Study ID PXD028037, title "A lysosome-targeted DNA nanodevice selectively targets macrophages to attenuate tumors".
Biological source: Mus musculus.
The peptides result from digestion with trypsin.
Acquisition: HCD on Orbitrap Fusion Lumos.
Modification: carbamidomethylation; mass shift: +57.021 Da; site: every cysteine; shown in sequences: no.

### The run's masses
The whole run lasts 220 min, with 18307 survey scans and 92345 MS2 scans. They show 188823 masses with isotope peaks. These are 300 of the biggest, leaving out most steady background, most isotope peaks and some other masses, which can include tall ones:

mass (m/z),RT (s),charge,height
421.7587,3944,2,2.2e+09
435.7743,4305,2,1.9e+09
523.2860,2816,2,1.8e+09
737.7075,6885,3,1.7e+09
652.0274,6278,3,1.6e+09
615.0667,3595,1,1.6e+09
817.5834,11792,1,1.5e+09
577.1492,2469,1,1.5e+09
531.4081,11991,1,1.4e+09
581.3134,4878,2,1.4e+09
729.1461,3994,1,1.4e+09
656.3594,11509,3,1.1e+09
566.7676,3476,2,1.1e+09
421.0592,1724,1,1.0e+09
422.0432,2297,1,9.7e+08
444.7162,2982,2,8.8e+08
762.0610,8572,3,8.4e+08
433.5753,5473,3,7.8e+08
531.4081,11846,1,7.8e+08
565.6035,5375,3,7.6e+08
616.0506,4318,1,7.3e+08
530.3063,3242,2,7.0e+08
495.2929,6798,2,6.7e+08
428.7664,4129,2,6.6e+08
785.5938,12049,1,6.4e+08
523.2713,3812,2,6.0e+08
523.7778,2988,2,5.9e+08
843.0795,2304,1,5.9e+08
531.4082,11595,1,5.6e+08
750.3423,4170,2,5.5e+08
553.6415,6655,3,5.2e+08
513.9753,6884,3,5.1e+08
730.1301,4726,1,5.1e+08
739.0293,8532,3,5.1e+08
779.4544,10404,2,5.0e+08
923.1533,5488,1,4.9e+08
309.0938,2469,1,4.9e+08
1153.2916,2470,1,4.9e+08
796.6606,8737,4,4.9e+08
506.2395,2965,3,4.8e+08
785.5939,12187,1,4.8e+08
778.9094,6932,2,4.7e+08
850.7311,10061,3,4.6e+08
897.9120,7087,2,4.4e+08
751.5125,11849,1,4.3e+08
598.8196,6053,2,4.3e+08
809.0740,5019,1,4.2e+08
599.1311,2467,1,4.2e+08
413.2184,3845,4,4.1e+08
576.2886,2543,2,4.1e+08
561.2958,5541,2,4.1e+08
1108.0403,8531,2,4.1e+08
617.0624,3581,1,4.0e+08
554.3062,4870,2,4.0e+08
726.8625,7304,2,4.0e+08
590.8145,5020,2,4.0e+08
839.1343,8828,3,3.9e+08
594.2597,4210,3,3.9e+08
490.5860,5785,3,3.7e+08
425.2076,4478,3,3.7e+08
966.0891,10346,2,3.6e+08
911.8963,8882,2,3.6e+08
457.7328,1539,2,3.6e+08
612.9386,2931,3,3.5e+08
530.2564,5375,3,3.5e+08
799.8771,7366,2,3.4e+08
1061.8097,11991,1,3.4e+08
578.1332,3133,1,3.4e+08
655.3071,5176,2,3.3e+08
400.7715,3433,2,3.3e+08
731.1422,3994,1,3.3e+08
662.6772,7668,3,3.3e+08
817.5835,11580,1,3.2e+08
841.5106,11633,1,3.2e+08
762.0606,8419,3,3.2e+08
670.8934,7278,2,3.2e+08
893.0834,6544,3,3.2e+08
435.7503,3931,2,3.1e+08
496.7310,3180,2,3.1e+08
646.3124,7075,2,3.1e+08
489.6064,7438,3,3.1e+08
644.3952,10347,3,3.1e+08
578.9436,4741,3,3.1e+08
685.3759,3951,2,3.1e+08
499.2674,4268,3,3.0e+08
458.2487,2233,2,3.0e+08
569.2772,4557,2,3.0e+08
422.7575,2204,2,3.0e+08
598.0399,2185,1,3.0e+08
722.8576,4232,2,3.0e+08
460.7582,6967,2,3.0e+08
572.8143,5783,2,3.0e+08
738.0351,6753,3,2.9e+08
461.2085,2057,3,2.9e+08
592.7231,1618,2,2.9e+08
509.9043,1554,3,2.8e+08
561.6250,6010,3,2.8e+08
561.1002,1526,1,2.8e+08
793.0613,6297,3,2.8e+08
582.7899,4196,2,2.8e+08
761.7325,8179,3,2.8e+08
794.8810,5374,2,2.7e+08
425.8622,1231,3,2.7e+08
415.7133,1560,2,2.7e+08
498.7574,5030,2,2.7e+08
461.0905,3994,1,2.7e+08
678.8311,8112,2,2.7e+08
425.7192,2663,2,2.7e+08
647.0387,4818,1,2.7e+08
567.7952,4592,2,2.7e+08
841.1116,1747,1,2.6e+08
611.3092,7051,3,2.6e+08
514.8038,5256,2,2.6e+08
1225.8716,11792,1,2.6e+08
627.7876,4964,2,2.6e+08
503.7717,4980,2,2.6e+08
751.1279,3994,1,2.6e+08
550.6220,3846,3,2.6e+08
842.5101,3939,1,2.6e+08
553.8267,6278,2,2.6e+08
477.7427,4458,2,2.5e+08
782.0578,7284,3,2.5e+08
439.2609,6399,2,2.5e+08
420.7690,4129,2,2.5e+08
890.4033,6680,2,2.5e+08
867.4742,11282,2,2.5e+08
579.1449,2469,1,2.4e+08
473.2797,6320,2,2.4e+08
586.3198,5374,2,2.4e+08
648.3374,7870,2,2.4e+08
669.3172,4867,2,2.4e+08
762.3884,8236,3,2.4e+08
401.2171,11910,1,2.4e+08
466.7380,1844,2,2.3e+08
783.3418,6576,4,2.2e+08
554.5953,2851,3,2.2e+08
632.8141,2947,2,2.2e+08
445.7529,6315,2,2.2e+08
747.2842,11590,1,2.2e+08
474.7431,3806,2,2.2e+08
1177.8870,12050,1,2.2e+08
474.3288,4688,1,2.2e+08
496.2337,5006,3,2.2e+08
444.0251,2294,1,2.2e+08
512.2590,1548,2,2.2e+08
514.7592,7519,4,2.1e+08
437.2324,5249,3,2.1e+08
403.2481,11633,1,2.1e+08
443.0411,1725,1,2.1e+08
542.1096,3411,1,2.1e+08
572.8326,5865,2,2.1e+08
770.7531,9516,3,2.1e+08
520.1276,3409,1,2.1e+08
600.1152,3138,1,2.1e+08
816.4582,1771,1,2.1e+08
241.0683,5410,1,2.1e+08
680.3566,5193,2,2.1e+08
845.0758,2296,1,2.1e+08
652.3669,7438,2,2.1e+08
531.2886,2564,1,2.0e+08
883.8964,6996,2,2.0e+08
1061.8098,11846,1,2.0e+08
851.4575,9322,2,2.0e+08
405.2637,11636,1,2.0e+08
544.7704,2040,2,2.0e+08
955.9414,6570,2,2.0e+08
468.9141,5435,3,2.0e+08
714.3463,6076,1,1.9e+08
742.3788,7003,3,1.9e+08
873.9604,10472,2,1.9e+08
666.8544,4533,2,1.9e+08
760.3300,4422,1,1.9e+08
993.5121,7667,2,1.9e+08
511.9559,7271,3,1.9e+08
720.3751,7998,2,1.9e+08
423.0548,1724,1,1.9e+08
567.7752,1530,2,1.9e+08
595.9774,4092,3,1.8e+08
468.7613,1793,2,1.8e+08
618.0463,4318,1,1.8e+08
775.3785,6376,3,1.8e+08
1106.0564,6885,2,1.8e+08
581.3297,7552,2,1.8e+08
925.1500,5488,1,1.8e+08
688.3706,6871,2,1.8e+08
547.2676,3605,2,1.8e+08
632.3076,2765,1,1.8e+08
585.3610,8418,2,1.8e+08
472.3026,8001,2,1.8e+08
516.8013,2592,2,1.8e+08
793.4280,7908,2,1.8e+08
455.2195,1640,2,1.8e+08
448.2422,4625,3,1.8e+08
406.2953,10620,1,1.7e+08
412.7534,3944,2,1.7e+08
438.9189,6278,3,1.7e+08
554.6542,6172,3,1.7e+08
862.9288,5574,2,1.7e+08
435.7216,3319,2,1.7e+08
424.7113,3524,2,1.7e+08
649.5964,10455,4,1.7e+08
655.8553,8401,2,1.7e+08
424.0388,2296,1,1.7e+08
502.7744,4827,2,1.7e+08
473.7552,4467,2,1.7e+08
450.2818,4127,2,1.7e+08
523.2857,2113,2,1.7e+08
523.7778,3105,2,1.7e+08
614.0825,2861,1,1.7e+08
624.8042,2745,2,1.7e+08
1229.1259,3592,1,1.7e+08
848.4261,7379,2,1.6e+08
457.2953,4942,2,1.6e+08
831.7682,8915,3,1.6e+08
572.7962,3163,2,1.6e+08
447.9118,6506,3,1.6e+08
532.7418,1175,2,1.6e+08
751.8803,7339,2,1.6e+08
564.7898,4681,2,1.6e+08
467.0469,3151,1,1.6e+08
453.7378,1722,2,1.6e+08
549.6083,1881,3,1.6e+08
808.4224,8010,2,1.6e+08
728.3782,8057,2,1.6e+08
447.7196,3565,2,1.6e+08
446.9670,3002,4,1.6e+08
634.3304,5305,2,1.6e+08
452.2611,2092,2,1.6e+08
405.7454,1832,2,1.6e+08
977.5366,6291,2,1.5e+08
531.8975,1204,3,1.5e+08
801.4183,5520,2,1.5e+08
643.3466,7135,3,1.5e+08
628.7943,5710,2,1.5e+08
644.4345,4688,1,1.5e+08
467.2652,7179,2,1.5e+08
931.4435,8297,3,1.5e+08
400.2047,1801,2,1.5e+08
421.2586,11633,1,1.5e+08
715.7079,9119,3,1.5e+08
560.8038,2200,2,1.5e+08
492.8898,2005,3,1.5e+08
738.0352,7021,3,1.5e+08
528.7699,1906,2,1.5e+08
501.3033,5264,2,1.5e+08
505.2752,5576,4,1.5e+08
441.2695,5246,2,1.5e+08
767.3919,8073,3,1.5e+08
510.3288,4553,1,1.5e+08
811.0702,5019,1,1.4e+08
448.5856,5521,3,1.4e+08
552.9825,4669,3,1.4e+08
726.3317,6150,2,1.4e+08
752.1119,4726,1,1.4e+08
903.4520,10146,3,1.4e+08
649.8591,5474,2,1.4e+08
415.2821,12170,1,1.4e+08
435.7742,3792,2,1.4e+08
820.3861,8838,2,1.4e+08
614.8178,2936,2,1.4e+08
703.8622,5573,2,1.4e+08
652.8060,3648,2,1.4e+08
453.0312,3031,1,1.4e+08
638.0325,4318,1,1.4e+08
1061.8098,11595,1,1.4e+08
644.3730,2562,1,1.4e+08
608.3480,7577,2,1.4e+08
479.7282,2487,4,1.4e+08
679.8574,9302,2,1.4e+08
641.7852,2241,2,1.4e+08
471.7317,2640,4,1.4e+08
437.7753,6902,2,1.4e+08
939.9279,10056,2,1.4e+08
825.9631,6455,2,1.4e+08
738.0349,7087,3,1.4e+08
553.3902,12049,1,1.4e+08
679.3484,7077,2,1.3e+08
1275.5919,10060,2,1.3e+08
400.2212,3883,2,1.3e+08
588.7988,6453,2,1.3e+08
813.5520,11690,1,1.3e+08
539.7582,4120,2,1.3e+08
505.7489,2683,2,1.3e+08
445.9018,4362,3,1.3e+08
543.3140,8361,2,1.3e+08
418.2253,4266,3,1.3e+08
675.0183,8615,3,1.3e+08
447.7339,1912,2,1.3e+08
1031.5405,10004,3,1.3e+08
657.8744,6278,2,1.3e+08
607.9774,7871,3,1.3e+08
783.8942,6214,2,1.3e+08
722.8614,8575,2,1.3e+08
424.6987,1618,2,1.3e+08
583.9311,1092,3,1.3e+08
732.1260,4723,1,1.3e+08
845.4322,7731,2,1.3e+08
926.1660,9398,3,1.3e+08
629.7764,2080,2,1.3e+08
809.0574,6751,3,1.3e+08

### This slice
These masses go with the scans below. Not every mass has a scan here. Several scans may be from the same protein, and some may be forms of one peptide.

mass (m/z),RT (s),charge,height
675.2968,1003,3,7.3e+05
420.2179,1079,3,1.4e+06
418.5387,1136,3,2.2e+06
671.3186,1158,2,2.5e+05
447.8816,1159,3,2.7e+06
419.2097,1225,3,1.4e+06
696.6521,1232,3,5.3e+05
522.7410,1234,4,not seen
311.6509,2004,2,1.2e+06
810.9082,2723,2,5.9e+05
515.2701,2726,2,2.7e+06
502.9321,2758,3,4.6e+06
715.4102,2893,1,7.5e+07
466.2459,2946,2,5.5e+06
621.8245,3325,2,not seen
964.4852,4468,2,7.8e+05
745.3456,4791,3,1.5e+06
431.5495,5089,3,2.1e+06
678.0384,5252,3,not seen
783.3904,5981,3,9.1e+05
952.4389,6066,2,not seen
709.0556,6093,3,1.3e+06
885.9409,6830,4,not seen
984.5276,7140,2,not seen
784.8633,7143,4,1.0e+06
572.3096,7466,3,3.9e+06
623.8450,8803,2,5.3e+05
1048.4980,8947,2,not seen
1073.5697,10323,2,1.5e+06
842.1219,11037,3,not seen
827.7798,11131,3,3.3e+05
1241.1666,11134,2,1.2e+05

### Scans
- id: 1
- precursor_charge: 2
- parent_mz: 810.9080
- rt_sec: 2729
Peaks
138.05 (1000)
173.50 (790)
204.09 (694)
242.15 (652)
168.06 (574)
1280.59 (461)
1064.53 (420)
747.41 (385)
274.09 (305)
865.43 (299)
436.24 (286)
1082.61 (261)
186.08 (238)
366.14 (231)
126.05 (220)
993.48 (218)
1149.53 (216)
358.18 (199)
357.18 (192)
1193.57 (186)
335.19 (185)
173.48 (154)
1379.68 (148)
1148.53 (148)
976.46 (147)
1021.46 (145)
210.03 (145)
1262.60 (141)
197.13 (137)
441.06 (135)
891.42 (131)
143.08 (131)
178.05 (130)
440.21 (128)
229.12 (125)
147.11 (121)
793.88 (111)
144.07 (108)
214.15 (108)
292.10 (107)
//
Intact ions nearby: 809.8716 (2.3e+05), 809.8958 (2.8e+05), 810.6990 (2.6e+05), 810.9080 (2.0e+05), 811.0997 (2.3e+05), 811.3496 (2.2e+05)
Candidate sequences:
- AAVVSEAQDSQVTSTK [99%]
Source protein: Uncharacterized protein C19orf47 homolog (2310022A10Rik, G5E8E3)
Peak annotations:
  242.15 b3
  1280.59 y12
  1064.53 y10
  865.43 y8
  436.24 y4
  993.48 y9
  1193.57 y11
  335.19 y3
  1379.68 y13
  976.46 y9-NH3
  1262.60 y12-H2O
  143.08 b2
  147.11 y1
  214.15 a3

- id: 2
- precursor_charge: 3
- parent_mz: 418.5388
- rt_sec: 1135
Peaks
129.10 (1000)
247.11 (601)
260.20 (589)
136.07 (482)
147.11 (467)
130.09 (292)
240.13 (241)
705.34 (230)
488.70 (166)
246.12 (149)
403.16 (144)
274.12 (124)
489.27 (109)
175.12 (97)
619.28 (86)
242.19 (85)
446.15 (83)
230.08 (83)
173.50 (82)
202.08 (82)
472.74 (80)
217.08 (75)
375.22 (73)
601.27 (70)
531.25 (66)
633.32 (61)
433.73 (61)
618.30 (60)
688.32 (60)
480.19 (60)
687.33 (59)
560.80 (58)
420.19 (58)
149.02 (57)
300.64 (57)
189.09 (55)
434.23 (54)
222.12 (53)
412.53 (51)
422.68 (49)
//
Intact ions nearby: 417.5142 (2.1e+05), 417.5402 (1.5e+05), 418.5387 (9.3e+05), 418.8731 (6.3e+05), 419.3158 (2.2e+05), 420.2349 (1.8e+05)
Candidate sequences:
- QYEKSENDLK [99%]
Source protein: 26S proteasome regulatory subunit 10B (Psmc6, P62334)
Peak annotations:
  129.10 y1-H2O
  260.20 y2
  136.07 immonium Y
  147.11 y1
  130.09 y1-NH3
  705.34 y6
  488.70 b8-H2O^2
  403.16 b3-H2O
  274.12 b2-H2O
  489.27 y4
  242.19 y2-H2O
  446.15 internal SEND
  230.08 internal ND
  472.74 y8-H2O^2
  217.08 internal SE
  375.22 y3
  601.27 y5-NH3
  531.25 b4-H2O
  618.30 y5
  688.32 y6-NH3
  687.33 y6-H2O
  189.09 internal SE-CO
  412.53 p-H2O^3

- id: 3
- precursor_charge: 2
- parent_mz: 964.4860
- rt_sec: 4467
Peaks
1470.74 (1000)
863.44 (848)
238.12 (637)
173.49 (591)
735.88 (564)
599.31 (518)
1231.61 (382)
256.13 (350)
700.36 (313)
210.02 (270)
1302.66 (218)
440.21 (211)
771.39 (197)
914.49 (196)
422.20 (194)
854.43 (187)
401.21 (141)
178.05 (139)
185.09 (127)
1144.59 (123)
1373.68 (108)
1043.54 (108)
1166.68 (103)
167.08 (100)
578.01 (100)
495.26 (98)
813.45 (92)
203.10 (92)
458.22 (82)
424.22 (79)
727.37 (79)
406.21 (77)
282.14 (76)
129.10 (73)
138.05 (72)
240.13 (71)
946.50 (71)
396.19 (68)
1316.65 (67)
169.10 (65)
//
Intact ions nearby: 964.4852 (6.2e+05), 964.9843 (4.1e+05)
Candidate sequences:
- TTPSAPAASTETLTPTPER [99%]
Source protein: Proline-serine-threonine phosphatase-interacting protein 1 (Pstpip1, P97814)
Peak annotations:
  1470.74 y14
  863.44 y17^2
  238.12 internal PSA-H2O
  735.88 y14^2
  599.31 y5
  1231.61 y11
  256.13 internal PSA
  700.36 y6
  1302.66 y12
  440.21 b5-H2O
  771.39 y15^2
  914.49 y8
  854.43 y17-H2O^2
  401.21 y3
  185.09 b2-H2O
  1144.59 y10
  1373.68 y13
  1043.54 y9
  495.26 internal PSAPAA
  813.45 y7
  203.10 b2
  458.22 b5
  424.22 internal PSAPA
  727.37 y14-NH3^2
  282.14 b3-H2O
  240.13 internal APA
  169.10 internal AP

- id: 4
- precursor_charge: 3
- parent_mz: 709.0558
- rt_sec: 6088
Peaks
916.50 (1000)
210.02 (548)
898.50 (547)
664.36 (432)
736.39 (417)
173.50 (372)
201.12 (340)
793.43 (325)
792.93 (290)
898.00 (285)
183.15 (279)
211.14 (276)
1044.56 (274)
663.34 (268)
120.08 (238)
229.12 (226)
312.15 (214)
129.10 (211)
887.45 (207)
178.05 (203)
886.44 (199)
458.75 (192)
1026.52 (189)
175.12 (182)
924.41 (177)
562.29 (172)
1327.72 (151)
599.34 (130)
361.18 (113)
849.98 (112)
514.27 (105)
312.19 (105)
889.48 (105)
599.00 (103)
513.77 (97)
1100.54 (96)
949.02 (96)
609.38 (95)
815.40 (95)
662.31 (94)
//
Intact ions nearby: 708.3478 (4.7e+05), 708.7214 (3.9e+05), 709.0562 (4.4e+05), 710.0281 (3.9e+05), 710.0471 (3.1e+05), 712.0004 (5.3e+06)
Candidate sequences:
- EVTPLIGSPSVQPSCGVIKR picked at isotope +1 [90%]
Source protein: a variant or close relative of Proline-serine-threonine phosphatase-interacting protein 1 (Pstpip1, P97814)
Peak annotations:
  916.50 y8
  898.50 y8-H2O
  664.36 y12^2
  736.39 y14^2
  201.12 a2
  793.43 y15^2+i
  792.93 y15^2
  898.00 y17^2
  183.15 internal PL-CO
  211.14 internal PL
  1044.56 y9
  229.12 b2
  312.15 b3-H2O
  458.75 y8^2
  175.12 y1
  1327.72 y12
  599.34 y17^3+i
  514.27 y9-NH3^2
  312.19 internal TPL
  889.48 y17-NH3^2
  599.00 y17^3
  513.77 y9-H2O^2

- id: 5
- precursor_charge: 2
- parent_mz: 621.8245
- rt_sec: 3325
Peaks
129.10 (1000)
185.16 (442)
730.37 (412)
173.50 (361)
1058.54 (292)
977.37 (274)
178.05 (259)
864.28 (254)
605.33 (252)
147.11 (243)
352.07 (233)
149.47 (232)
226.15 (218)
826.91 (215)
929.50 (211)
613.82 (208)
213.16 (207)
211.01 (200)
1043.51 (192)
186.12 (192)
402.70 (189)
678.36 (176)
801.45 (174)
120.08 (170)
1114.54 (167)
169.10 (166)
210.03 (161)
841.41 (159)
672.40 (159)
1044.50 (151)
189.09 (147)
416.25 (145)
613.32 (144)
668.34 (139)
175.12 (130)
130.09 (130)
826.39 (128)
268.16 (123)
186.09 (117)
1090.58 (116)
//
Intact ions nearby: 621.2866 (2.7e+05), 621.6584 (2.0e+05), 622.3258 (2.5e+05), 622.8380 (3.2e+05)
Candidate sequences:
- KATTYLSEAMK [90%]
Source protein: Nuclear receptor-binding factor 2 (Nrbf2, Q8VCQ3)
Peak annotations:
  129.10 y1-H2O
  147.11 y1
  613.82 p-NH3^2+i
  1043.51 y9
  678.36 y6
  1114.54 y10
  841.41 y7
  613.32 p-NH3^2
  130.09 y1-NH3

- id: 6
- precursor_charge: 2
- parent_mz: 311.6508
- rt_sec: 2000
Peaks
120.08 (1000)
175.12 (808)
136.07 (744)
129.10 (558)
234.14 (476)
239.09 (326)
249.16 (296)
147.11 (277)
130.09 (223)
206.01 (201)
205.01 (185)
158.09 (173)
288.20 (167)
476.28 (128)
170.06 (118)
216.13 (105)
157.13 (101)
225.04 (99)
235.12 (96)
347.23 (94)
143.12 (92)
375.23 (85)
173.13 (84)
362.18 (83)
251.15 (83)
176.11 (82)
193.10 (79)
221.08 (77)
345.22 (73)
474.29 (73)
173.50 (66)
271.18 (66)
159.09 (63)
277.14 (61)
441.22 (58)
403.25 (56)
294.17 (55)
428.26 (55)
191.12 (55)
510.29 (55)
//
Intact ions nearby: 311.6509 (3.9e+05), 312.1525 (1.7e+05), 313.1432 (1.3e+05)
Candidate sequences: not identified

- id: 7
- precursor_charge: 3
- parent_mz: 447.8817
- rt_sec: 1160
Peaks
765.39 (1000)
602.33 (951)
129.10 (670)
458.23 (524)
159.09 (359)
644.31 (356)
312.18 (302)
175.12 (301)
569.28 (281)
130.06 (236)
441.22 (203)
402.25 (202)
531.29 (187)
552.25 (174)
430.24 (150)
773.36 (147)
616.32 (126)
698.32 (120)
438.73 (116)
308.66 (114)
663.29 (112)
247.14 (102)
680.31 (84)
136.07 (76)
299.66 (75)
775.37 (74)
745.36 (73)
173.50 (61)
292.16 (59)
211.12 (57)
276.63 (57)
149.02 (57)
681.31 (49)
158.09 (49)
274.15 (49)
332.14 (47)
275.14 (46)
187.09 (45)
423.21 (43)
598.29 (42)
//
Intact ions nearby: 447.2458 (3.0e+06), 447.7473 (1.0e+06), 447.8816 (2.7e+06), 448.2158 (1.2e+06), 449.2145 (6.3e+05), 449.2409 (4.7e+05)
Candidate sequences:
- ARTEWEQEHR [99%]
Source protein: Proline-serine-threonine phosphatase-interacting protein 1 (Pstpip1, P97814)
Peak annotations:
  458.23 b4
  159.09 immonium W
  644.31 b5
  312.18 y2
  175.12 y1
  569.28 y4
  441.22 y3
  552.25 y4-NH3
  430.24 a4
  773.36 b6
  616.32 a5
  698.32 y5
  680.31 y5-H2O
  745.36 a6
  211.12 b2-NH3
  276.63 y4-NH3^2
  158.09 y1-NH3
  423.21 y3-H2O
Probable co-eluting peptide: KYAEAVGR (2+, m/z 447.25): b2 292.16, y4 402.25, y5 531.29, y6 602.33, y7 765.39

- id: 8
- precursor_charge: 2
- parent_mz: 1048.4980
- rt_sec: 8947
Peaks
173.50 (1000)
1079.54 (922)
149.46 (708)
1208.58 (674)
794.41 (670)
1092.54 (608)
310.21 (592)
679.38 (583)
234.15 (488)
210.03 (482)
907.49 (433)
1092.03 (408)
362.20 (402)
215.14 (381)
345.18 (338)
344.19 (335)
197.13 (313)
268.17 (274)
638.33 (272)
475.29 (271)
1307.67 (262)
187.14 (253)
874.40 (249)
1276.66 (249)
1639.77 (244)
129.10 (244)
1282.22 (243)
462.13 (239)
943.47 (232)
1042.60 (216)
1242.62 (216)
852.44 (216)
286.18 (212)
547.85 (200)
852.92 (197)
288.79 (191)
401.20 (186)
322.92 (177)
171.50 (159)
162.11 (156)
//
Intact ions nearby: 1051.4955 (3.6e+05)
Candidate sequences:
- LTLEGCDVEGDIN(+0.98)GFIQSK [99%]
Source protein: Proline-serine-threonine phosphatase-interacting protein 1 (Pstpip1, P97814)
Peak annotations:
  1079.54 y10
  1208.58 y11
  794.41 y7
  310.21 b3-H2O
  679.38 y6
  234.15 y2
  907.49 y8
  362.20 y3
  215.14 b2
  345.18 y3-NH3
  344.19 y3-H2O
  197.13 b2-H2O
  475.29 y4
  1307.67 y12
  187.14 a2
  129.10 y1-H2O
  462.13 internal EGCD
  401.20 internal TLEG

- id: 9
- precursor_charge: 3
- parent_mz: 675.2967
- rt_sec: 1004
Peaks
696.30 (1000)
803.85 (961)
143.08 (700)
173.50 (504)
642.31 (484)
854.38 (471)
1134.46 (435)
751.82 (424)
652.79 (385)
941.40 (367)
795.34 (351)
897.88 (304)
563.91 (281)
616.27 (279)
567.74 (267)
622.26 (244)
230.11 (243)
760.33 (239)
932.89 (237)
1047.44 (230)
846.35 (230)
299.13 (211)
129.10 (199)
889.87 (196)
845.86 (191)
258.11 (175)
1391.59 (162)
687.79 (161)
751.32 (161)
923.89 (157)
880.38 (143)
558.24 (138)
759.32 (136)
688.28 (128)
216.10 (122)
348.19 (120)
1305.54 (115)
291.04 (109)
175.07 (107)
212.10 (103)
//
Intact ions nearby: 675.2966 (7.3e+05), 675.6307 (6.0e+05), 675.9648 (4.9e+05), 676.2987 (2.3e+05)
Candidate sequences:
- AASSTSQSGLSNSSHNCSNK [99%]
Source protein: Hyccin (Hycc1, Q6P9N1)
Peak annotations:
  696.30 y13^2
  803.85 y15^2
  143.08 b2
  854.38 y16^2
  1134.46 y10
  751.82 y14-NH3^2
  652.79 y12^2
  941.40 y18^2
  795.34 y15-NH3^2
  897.88 y17^2
  616.27 b7-NH3
  567.74 y10^2
  622.26 y5
  230.11 b3
  760.33 y14^2
  932.89 y18-NH3^2
  1047.44 y9
  846.35 y7
  299.13 b4-H2O
  129.10 y1-H2O
  845.86 y16-NH3^2
  1391.59 y13
  687.79 y13-NH3^2
  751.32 y14-H2O^2
  759.32 y6
  216.10 internal SQ
  348.19 y3
  175.07 internal SS
  212.10 b3-H2O

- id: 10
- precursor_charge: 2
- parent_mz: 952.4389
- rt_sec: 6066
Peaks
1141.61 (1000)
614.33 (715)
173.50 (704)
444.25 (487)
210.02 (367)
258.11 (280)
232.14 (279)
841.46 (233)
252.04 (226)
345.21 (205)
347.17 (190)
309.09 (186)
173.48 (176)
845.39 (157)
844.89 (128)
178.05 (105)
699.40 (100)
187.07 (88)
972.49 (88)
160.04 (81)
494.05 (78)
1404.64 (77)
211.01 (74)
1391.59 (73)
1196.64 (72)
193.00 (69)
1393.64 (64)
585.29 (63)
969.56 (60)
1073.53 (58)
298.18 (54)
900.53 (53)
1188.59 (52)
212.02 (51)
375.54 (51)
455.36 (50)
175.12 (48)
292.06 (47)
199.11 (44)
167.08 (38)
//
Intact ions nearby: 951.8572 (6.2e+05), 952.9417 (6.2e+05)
Candidate sequences:
- GEAIETDDTMGGIPAVN(+0.98)GR [99%]
Source protein: Phosphatidylinositol 4-phosphate 5-kinase type-1 gamma (Pip5k1c, O70161)
Peak annotations:
  614.33 y6
  258.11 b3
  232.14 y2
  841.46 y9
  347.17 y3
  187.07 b2
  972.49 y10
  1404.64 y14
  1073.53 y11
  175.12 y1

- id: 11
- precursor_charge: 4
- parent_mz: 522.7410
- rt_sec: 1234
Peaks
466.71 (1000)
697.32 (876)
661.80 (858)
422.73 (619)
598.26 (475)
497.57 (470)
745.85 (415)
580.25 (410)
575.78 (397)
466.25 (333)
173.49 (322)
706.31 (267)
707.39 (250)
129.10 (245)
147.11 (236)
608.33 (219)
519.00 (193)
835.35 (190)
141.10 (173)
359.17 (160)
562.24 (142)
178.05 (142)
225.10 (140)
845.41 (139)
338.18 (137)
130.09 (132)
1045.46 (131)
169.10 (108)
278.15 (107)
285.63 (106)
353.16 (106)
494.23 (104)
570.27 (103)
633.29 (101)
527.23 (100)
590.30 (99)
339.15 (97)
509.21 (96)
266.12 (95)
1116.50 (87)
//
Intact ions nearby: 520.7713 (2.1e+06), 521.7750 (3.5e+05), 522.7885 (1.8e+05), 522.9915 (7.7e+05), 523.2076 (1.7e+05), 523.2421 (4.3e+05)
Candidate sequences:
- GAHSSSAPAGDSSTREPSGAMK [99%]
Source protein: FYVE, RhoGEF and PH domain-containing protein 3 (Fgd3, O88842)
Peak annotations:
  697.32 y14^2
  661.80 y13^2
  598.26 b7
  497.57 y15^3
  745.85 y15^2
  580.25 b7-H2O
  575.78 y11^2
  129.10 y1-H2O
  147.11 y1
  141.10 internal AP-CO
  225.10 internal HS
  130.09 y1-NH3
  169.10 internal AP
  278.15 y2
  353.16 b4
  633.29 y12^2
  527.23 b6
  590.30 y6
  339.15 b8-H2O^2
  509.21 b6-H2O
  266.12 b3

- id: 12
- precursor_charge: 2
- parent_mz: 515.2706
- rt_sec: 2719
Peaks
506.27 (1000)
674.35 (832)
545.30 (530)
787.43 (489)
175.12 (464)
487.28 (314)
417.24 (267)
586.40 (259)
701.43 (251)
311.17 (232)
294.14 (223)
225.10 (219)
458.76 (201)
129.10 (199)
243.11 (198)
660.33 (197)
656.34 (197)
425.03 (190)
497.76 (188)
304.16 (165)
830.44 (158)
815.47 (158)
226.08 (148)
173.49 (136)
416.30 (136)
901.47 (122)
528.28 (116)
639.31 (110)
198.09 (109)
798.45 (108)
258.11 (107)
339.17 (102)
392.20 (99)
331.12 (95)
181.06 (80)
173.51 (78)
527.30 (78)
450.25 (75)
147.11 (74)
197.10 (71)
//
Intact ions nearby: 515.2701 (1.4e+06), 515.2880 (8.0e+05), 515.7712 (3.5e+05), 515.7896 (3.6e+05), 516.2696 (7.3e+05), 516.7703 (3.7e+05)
Candidate sequences:
- QNIEQLER [99%]
Source protein: Proline-serine-threonine phosphatase-interacting protein 1 (Pstpip1, P97814)
Peak annotations:
  506.27 p-H2O^2
  674.35 y5
  545.30 y4
  787.43 y6
  175.12 y1
  417.24 y3
  225.10 b2-H2O
  243.11 b2
  656.34 y5-H2O
  304.16 y2
  226.08 b2-NH3
  901.47 y7
  528.28 y4-NH3
  258.11 internal EQ
  339.17 b3-NH3
  527.30 y4-H2O

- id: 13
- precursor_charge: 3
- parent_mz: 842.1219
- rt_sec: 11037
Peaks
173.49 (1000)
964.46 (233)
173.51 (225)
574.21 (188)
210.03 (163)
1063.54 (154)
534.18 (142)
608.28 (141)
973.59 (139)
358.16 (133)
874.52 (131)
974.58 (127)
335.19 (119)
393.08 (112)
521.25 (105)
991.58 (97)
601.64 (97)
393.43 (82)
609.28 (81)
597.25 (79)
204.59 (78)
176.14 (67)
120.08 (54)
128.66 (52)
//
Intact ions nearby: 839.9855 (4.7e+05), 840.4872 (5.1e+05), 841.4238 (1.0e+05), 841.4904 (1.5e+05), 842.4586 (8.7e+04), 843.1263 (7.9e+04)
Candidate sequences:
- VIIHQTLSVLEDIVENISGESTK [90%]
Source protein: Exportin-6 (Xpo6, Q924Z6)
Peak annotations:
  964.46 y9
  1063.54 y10
  608.28 y6
  973.59 b9-H2O
  358.16 internal LED
  874.52 b8-H2O
  974.58 b9-NH3
  335.19 y3
  521.25 y5
  991.58 b9

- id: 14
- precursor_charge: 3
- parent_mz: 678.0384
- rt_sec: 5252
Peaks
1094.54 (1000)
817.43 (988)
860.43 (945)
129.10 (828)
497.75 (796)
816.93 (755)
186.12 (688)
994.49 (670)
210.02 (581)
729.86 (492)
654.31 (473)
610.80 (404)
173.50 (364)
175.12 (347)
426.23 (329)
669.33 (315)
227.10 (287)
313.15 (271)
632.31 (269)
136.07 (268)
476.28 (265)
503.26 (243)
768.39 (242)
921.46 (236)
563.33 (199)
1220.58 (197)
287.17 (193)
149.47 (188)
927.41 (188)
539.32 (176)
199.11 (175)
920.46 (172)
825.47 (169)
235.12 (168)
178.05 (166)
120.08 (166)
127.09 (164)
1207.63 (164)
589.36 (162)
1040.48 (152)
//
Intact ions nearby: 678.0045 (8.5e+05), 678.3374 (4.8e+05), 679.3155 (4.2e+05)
Candidate sequences:
- LTGKPSQILPHPELCSVR [90%]
Source protein: Protein-lysine N-trimethyltransferase SMYD5 (Smyd5, Q3TYX3)
Peak annotations:
  1094.54 y9
  817.43 y14^2+i
  860.43 y7
  816.93 y14^2
  175.12 y1
  426.23 internal PSQI
  313.15 internal PSQ
  768.39 y13^2
  287.17 internal TGK
  539.32 internal PSQIL
  825.47 b8
  1207.63 y10

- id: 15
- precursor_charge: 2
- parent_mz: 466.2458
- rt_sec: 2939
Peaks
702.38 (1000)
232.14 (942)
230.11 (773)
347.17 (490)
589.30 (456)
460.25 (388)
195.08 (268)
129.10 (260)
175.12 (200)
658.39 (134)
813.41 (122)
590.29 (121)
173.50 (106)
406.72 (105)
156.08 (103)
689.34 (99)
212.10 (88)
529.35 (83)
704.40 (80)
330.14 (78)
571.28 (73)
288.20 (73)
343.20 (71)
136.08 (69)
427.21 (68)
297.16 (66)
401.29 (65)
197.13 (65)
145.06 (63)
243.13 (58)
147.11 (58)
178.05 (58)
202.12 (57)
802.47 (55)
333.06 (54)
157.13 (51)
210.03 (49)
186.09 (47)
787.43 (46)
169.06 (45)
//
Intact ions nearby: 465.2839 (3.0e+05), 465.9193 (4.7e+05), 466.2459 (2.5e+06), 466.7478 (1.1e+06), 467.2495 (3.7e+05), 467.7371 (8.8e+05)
Candidate sequences:
- SGEEQLLR [90%]
Source protein: Hyccin (Hycc1, Q6P9N1)
Peak annotations:
  175.12 y1
  658.39 y5
  529.35 y4
  288.20 y2
  401.29 y3
  145.06 b2
  787.43 y6

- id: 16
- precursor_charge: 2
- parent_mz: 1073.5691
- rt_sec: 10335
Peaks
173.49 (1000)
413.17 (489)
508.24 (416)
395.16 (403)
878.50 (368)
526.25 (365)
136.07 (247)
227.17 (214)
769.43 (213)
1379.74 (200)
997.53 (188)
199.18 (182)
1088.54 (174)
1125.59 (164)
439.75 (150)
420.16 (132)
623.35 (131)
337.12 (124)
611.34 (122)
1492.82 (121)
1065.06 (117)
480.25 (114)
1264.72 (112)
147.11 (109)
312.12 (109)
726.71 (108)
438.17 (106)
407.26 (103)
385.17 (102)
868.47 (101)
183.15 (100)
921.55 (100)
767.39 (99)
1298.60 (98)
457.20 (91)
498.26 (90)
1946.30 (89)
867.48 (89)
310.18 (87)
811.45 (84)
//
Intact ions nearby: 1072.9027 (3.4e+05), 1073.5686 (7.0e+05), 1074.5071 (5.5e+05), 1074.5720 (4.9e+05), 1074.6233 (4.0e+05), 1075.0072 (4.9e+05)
Candidate sequences:
- VN(-17.03)DTIQIDLETGKITDFIK [70%]
Source protein: Small ribosomal subunit protein eS4 (Rps4x, P62702), if the peptide is right
Peak annotations:
  413.17 b4
  508.24 b5-H2O
  395.16 b4-H2O
  526.25 b5
  1379.74 y12
  623.35 y5
  1492.82 y13
  1065.06 p-NH3^2
  1264.72 y11
  147.11 y1
  312.12 b3
  407.26 y3
  385.17 a4
  921.55 y8
  767.39 b7
  498.26 a5
  867.48 y15^2

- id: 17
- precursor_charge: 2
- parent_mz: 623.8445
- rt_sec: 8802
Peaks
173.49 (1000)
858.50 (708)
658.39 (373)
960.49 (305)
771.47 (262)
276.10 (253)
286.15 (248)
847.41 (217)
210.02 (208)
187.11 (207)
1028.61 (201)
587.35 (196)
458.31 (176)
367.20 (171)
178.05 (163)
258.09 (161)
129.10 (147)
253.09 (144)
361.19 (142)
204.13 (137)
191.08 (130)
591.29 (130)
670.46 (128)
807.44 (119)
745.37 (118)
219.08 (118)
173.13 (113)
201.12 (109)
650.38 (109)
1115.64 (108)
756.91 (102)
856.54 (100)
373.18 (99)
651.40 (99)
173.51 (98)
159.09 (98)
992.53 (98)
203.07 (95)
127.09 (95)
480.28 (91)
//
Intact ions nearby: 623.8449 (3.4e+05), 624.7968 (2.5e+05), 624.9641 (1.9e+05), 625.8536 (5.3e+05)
Candidate sequences:
- MSGLSLAEVLAR [99%]
Source protein: BLOC-2 complex member HPS3 (Hps3, Q91VB4)
Peak annotations:
  858.50 y8
  658.39 y6
  771.47 y7
  276.10 b3
  1028.61 y10
  587.35 y5
  458.31 y4
  258.09 b3-H2O
  191.08 a2
  219.08 b2
  1115.64 y11

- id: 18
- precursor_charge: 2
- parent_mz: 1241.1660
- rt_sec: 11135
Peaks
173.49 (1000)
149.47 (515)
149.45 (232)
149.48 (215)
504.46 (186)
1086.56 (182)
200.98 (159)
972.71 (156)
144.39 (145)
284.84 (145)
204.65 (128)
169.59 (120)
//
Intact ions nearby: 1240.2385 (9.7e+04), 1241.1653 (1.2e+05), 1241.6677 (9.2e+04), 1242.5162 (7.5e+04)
Candidate sequences:
- LTEAGIPLEVTTGIFSNISSIYR [60%]
Source protein: FYVE, RhoGEF and PH domain-containing protein 3 (Fgd3, O88842), if the peptide is right
Peak annotations:
  1086.56 y9

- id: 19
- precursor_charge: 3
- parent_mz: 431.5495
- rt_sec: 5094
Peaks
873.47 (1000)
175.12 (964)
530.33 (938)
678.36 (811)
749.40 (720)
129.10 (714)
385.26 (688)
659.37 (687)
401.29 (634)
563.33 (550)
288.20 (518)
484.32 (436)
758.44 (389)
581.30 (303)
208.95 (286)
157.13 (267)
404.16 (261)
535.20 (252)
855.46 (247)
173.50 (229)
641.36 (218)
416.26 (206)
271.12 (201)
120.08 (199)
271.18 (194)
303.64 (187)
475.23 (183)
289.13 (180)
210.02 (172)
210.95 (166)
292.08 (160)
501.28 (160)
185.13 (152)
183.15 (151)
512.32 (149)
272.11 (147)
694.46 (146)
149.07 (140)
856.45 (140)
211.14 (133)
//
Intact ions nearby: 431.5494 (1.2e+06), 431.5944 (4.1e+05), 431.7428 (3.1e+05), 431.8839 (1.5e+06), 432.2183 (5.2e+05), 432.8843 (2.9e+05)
Candidate sequences:
- MCKDVEELLR [99%]
Source protein: Proline-serine-threonine phosphatase-interacting protein 1 (Pstpip1, P97814)
Peak annotations:
  873.47 y7
  175.12 y1
  530.33 y4
  659.37 y5
  401.29 y3
  288.20 y2
  758.44 y6
  581.30 y9^2
  404.16 internal CKD
  535.20 b4
  855.46 y7-H2O
  641.36 y5-H2O
  271.18 y2-NH3
  289.13 internal CK
  292.08 b2
  501.28 y8^2
  512.32 y4-H2O

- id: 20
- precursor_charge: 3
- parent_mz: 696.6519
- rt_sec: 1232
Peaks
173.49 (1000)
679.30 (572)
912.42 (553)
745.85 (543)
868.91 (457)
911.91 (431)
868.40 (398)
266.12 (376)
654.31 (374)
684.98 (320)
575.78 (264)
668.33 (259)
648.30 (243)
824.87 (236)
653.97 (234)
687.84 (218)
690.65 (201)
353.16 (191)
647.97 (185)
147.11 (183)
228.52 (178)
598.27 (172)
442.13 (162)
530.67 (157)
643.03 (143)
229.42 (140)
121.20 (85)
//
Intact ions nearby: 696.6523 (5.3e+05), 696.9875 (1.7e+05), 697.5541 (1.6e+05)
The same neutral mass as scan 11, in a different charge state and at about the same time. Shared peaks include that scan's b3, b4, y1, y11^2 and y15^2.
Candidate sequences:
- GAHSSSAPAGDSSTREPSGAMK [90%]
Source protein: FYVE, RhoGEF and PH domain-containing protein 3 (Fgd3, O88842)
Peak annotations:
  912.42 y19^2+i
  745.85 y15^2
  911.91 y19^2
  868.40 y18^2
  266.12 b3
  654.31 y20^3+i
  575.78 y11^2
  824.87 y17^2
  653.97 y20^3
  690.65 p-H2O^3
  353.16 b4
  147.11 y1

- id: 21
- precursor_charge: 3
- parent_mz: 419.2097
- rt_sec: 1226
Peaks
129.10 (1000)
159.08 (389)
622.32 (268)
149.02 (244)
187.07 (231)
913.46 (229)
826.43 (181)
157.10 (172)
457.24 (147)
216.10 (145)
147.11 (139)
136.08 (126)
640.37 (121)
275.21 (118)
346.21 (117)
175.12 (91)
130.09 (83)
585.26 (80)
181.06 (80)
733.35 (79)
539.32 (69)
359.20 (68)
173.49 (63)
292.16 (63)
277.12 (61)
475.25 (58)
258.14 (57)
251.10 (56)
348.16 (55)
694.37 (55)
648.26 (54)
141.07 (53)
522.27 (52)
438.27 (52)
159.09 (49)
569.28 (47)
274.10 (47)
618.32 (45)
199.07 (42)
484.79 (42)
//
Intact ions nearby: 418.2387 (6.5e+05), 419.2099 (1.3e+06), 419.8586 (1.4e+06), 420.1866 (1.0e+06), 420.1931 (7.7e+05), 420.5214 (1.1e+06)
Candidate sequences:
- GVDASGETTYKK [99%]
Source protein: Phosphatidylinositol 4-phosphate 5-kinase type-1 gamma (Pip5k1c, O70161)
Peak annotations:
  129.10 a2
  159.08 internal AS
  187.07 internal DA
  913.46 y8
  826.43 y7
  157.10 b2
  457.24 y8^2
  216.10 internal ASG
  147.11 y1
  136.08 immonium Y
  640.37 y5
  275.21 y2
  130.09 y1-NH3
  539.32 y4
  292.16 internal YK
  141.07 internal AS-H2O
  438.27 y3
  274.10 internal DAS

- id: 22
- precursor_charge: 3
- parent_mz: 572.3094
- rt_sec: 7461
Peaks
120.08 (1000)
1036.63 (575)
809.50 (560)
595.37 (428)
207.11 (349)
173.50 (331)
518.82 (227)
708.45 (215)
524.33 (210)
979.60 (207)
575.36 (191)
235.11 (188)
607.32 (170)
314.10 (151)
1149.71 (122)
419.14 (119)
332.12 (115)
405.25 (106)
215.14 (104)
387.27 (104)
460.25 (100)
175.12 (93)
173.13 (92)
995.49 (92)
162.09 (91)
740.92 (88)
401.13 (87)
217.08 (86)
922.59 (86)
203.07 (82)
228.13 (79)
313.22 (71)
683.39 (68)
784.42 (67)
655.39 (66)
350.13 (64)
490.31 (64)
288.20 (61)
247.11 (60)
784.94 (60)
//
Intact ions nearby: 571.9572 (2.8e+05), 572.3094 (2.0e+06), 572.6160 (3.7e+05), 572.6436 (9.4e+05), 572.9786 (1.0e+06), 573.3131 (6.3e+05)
Candidate sequences:
- FSDSEIGGITIAHVIR [99%]
Source protein: Signal transducer and transcription activator 6 (Stat6, P52633)
Peak annotations:
  120.08 immonium F
  1036.63 y10
  809.50 y7
  595.37 y5
  207.11 a2
  518.82 y10^2
  708.45 y6
  524.33 y4
  979.60 y9
  575.36 y11^2
  235.11 b2
  1149.71 y11
  405.25 y7^2
  215.14 internal IT
  387.27 y3
  175.12 y1
  740.92 y14^2
  217.08 internal SE
  922.59 y8
  203.07 internal SD
  228.13 internal IGG
  683.39 y13^2
  784.42 y15^2
  350.13 b3
  490.31 y9^2
  288.20 y2

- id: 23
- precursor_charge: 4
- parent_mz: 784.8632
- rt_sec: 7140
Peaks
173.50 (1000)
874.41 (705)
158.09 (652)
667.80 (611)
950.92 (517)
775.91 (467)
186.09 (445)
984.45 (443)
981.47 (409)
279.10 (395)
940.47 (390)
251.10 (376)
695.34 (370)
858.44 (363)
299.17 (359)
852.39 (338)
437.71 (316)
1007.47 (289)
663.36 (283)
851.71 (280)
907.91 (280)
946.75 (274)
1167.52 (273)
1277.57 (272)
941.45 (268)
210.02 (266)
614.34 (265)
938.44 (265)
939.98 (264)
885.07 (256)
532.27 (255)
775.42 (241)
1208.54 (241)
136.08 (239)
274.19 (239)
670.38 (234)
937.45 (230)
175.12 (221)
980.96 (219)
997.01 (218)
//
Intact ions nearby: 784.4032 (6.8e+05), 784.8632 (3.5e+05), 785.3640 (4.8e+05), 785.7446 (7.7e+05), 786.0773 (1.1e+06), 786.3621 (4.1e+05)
Candidate sequences:
- NALWVHCNQLSMQCVKDDELYEEVR [99%]
Source protein: Proline-serine-threonine phosphatase-interacting protein 1 (Pstpip1, P97814)
Peak annotations:
  158.09 a2
  950.92 y15^2
  186.09 b2
  984.45 y23^3
  695.34 y5
  299.17 b3
  1007.47 y16^2
  851.71 y20^3
  946.75 y22^3
  1167.52 y9
  532.27 y4
  1208.54 y19^2
  136.08 immonium Y
  274.19 y2
  937.45 y7
  175.12 y1

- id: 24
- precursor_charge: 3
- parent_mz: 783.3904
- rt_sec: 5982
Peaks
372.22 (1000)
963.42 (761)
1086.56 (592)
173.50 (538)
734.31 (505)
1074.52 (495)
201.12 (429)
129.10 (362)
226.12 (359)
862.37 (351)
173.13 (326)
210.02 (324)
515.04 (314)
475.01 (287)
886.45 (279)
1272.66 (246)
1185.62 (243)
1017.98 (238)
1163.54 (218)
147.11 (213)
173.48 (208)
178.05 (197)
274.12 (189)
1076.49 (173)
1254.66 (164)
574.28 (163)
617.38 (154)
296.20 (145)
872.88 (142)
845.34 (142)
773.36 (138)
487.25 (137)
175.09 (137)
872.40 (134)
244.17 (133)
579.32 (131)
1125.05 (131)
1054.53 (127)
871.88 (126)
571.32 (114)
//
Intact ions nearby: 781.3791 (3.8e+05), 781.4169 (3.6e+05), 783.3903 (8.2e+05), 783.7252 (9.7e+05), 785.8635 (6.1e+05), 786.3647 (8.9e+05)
Candidate sequences:
- VTLFRPQEDVSLTQCSDPQK [99%]
Source protein: FYVE, RhoGEF and PH domain-containing protein 3 (Fgd3, O88842)
Peak annotations:
  372.22 y3
  963.42 y8
  1086.56 b9
  734.31 y6
  1074.52 y18^2
  201.12 b2
  129.10 y1-H2O
  226.12 internal PQ
  862.37 y7
  173.13 a2
  1272.66 b11
  1185.62 b10
  1017.98 y17^2
  1163.54 y10
  147.11 y1
  1076.49 y9
  574.28 y5
  617.38 b5
  296.20 b3-H2O
  845.34 y7-NH3
  487.25 y4
  1125.05 y19^2

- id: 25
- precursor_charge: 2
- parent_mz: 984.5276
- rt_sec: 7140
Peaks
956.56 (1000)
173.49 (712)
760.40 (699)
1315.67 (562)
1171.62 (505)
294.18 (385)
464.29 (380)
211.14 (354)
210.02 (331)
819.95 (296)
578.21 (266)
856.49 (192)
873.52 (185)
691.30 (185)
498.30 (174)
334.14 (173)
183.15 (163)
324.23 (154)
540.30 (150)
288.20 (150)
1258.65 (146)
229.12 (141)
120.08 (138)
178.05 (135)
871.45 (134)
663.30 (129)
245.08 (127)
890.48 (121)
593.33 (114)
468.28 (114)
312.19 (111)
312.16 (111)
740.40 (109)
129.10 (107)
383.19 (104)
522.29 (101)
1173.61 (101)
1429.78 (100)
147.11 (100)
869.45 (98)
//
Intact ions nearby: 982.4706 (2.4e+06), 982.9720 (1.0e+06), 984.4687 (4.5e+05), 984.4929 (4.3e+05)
Candidate sequences:
- EVTPLIGSPSVQPSCGVIK [90%]
Source protein: a variant or close relative of Proline-serine-threonine phosphatase-interacting protein 1 (Pstpip1, P97814)
Peak annotations:
  760.40 y7
  1315.67 y13
  1171.62 y11
  294.18 internal TPL-H2O
  819.95 y16^2
  324.23 internal PLI
  540.30 b5
  1258.65 y12
  229.12 b2
  871.45 y8-NH3
  468.28 internal PLIGS
  312.19 internal TPL
  312.16 b3-H2O
  129.10 y1-H2O
  522.29 b5-H2O
  147.11 y1

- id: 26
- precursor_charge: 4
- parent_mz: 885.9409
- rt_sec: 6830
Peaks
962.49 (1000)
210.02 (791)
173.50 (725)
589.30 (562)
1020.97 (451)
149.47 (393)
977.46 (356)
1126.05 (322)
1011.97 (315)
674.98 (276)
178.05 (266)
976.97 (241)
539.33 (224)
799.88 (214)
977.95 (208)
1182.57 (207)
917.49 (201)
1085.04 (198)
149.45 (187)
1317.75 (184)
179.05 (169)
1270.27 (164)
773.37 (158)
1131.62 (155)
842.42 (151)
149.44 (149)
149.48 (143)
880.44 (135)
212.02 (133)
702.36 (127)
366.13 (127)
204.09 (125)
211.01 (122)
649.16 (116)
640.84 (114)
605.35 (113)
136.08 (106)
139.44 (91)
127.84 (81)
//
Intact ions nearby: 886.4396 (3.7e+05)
Candidate sequences:
- DGAPHLQAPPRPSEDAEGQSPLLSQPYIPSTER [60%]
Source protein: Nuclear receptor-binding factor 2 (Nrbf2, Q8VCQ3), if the peptide is right
Peak annotations:
  962.49 y8
  589.30 y5
  1020.97 b20^2
  977.46 b19^2
  1126.05 b22^2
  1011.97 b20-H2O^2
  1182.57 b23^2
  773.37 b8-NH3
  136.08 immonium Y

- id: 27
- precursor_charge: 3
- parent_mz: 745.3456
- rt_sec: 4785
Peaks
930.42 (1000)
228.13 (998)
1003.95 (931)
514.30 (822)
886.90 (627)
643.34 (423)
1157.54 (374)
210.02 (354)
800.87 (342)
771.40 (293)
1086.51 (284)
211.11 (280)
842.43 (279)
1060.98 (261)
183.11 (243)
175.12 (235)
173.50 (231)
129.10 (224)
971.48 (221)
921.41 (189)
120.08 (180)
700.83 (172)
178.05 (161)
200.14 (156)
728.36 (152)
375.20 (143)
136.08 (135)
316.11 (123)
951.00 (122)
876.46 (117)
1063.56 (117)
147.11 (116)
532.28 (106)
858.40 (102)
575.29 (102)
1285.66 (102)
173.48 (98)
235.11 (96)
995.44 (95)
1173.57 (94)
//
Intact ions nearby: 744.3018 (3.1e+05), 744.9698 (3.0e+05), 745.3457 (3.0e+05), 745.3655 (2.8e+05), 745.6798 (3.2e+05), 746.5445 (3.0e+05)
Candidate sequences:
- LNFSGDAEDKADEAQEPLER [99%]
Source protein: Ribonuclease H2 subunit C (Rnaseh2c, Q9CQ18)
Peak annotations:
  930.42 y17^2
  228.13 b2
  1003.95 y18^2
  514.30 y4
  886.90 y16^2
  643.34 y5
  1157.54 y10
  800.87 y14^2
  771.40 y6
  1086.51 y9
  211.11 b2-NH3
  842.43 y7
  1060.98 y19^2
  175.12 y1
  971.48 y8
  921.41 y17-H2O^2
  120.08 immonium F
  700.83 y12^2
  200.14 a2
  375.20 b3
  316.11 internal DAE
  858.40 y15^2
  235.11 internal FS
  995.44 y18-NH3^2

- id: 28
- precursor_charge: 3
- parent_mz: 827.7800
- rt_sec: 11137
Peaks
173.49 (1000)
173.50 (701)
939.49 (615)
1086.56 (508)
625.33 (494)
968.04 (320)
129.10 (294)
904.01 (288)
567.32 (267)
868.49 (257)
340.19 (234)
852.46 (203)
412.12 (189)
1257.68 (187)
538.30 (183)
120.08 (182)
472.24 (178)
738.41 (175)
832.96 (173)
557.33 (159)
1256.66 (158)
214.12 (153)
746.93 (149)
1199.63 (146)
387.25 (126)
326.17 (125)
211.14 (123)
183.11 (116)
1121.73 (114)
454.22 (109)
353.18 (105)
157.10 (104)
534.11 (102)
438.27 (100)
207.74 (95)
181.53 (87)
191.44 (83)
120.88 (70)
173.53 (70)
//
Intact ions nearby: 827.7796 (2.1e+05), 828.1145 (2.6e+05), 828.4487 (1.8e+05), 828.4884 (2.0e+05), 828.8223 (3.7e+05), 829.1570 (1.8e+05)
Candidate sequences:
- LTEAGIPLEVTTGIFSNISSIYR [90%]
Source protein: FYVE, RhoGEF and PH domain-containing protein 3 (Fgd3, O88842)
Peak annotations:
  939.49 y8
  1086.56 y9
  625.33 y5
  567.32 b6-H2O
  340.19 internal PLE
  852.46 y7
  538.30 y4
  120.08 immonium F
  472.24 b5
  738.41 y6
  1256.66 y11
  1199.63 y10
  326.17 b3-H2O
  454.22 b5-H2O

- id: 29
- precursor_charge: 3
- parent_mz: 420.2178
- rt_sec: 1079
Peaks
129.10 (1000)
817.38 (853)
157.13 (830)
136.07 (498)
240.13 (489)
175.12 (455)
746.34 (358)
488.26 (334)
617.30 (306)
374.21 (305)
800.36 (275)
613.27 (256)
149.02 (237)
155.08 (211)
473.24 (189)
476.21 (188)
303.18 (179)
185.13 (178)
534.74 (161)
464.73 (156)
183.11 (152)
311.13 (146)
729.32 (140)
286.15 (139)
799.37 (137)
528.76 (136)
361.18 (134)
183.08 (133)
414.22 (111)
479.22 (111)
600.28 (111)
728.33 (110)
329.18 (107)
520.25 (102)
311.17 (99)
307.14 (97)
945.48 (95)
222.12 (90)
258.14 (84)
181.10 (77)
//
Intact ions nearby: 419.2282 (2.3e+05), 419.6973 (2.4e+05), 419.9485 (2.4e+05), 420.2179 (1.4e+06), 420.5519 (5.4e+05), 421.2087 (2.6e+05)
Candidate sequences:
- ALEKAEENAQR [99%]
Source protein: Protein-lysine N-trimethyltransferase SMYD5 (Smyd5, Q3TYX3)
Peak annotations:
  817.38 y7
  157.13 a2
  240.13 internal EK-H2O
  175.12 y1
  746.34 y6
  488.26 y4
  617.30 y5
  374.21 y3
  800.36 y7-NH3
  473.24 y8^2
  303.18 y2
  185.13 b2
  464.73 y8-NH3^2
  729.32 y6-NH3
  286.15 y2-NH3
  799.37 y7-H2O
  528.76 y9-H2O^2
  600.28 y5-NH3
  728.33 y6-H2O
  329.18 internal EKA
  311.17 internal EKA-H2O
  945.48 y8
  258.14 internal EK

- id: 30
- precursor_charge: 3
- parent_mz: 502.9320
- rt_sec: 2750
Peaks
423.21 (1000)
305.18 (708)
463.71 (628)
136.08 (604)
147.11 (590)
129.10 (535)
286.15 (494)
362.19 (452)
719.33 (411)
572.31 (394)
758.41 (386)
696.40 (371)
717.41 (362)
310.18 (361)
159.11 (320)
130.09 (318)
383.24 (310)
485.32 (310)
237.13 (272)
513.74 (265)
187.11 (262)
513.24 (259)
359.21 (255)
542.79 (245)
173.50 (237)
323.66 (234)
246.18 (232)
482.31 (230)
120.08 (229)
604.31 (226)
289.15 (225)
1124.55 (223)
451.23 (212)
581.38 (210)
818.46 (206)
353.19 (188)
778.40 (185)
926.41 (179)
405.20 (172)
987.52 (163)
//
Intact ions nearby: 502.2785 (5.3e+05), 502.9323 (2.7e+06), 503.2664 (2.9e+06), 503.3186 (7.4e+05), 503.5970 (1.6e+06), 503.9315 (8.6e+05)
Candidate sequences:
- ERHPGSFDVVHVK [99%]
Source protein: Small ribosomal subunit protein eS4 (Rps4x, P62702)
Peak annotations:
  423.21 b3
  463.71 b8^2
  147.11 y1
  129.10 y1-H2O
  286.15 b2
  696.40 y6
  130.09 y1-NH3
  383.24 y3
  237.13 internal VH
  513.74 b9^2+i
  513.24 b9^2
  542.79 y10^2
  323.66 b6-H2O^2
  246.18 y2
  482.31 y4
  120.08 immonium F
  289.15 b5^2
  1124.55 b10
  451.23 internal DVVH
  581.38 y5
  926.41 b8
  405.20 b3-H2O
  987.52 y9

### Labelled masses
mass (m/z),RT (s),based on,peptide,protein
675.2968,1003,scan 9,AASSTSQSGLSNSSHNCSNK,Hycc1
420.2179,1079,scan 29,ALEKAEENAQR,Smyd5
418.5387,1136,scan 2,QYEKSENDLK,Psmc6
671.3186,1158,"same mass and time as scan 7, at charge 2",ARTEWEQEHR,Pstpip1
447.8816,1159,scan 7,ARTEWEQEHR,Pstpip1
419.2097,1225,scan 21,GVDASGETTYKK,Pip5k1c
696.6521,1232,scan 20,GAHSSSAPAGDSSTREPSGAMK,Fgd3
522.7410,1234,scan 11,GAHSSSAPAGDSSTREPSGAMK,Fgd3
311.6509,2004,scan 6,unknown,-
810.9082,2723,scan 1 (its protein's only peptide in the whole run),AAVVSEAQDSQVTSTK,Uncharacterized protein C19orf47 homolog (G5E8E3) (rests on one peptide)
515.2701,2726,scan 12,QNIEQLER,Pstpip1
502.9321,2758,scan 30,ERHPGSFDVVHVK,Rps4x
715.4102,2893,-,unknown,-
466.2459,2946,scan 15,SGEEQLLR,Hycc1
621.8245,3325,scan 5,KATTYLSEAMK,Nrbf2
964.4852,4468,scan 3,TTPSAPAASTETLTPTPER,Pstpip1
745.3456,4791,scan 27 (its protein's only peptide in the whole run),LNFSGDAEDKADEAQEPLER,Rnaseh2c (rests on one peptide)
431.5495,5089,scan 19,MCKDVEELLR,Pstpip1
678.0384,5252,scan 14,LTGKPSQILPHPELCSVR,Smyd5
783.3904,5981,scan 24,VTLFRPQEDVSLTQCSDPQK,Fgd3
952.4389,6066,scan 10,GEAIETDDTMGGIPAVN(+0.98)GR,Pip5k1c
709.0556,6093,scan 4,EVTPLIGSPSVQPSCGVIKR picked at isotope +1,a variant or close relative of Pstpip1
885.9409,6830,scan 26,DGAPHLQAPPRPSEDAEGQSPLLSQPYIPSTER (uncertain),"Nrbf2, if the peptide is right"
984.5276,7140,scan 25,EVTPLIGSPSVQPSCGVIK,a variant or close relative of Pstpip1
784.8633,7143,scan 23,NALWVHCNQLSMQCVKDDELYEEVR,Pstpip1
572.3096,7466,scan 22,FSDSEIGGITIAHVIR,Stat6
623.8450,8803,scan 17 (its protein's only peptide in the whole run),MSGLSLAEVLAR,Hps3 (rests on one peptide)
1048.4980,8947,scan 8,LTLEGCDVEGDIN(+0.98)GFIQSK,Pstpip1
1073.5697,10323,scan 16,VN(-17.03)DTIQIDLETGKITDFIK (uncertain),"Rps4x, if the peptide is right"
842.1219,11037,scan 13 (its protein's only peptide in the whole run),VIIHQTLSVLEDIVENISGESTK,Xpo6 (rests on one peptide)
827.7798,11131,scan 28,LTEAGIPLEVTTGIFSNISSIYR,Fgd3
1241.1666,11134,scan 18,LTEAGIPLEVTTGIFSNISSIYR (uncertain),"Fgd3, if the peptide is right"

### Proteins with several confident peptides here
- Scans 3, 4, 7, 8, 12, 19, 23 and 25: 8 peptides of Proline-serine-threonine phosphatase-interacting protein 1 (Pstpip1, P97814) or of its close relatives.
- Scans 9 and 15: 2 peptides of Hyccin (Hycc1, Q6P9N1). These scans cover residues 66-73 and 355-374 of its 521 residues.
- Scans 10 and 21: 2 peptides of Phosphatidylinositol 4-phosphate 5-kinase type-1 gamma (Pip5k1c, O70161). These scans cover residues 62-73 and 368-386 of its 661 residues.
- Scans 11, 20, 24 and 28: 3 peptides of FYVE, RhoGEF and PH domain-containing protein 3 (Fgd3, O88842). These scans cover residues 45-66, 134-153 and 183-205 of its 733 residues. Scan 18 may belong here too.
- Scans 14 and 29: 2 peptides of Protein-lysine N-trimethyltransferase SMYD5 (Smyd5, Q3TYX3). These scans cover residues 76-104 of its 416 residues.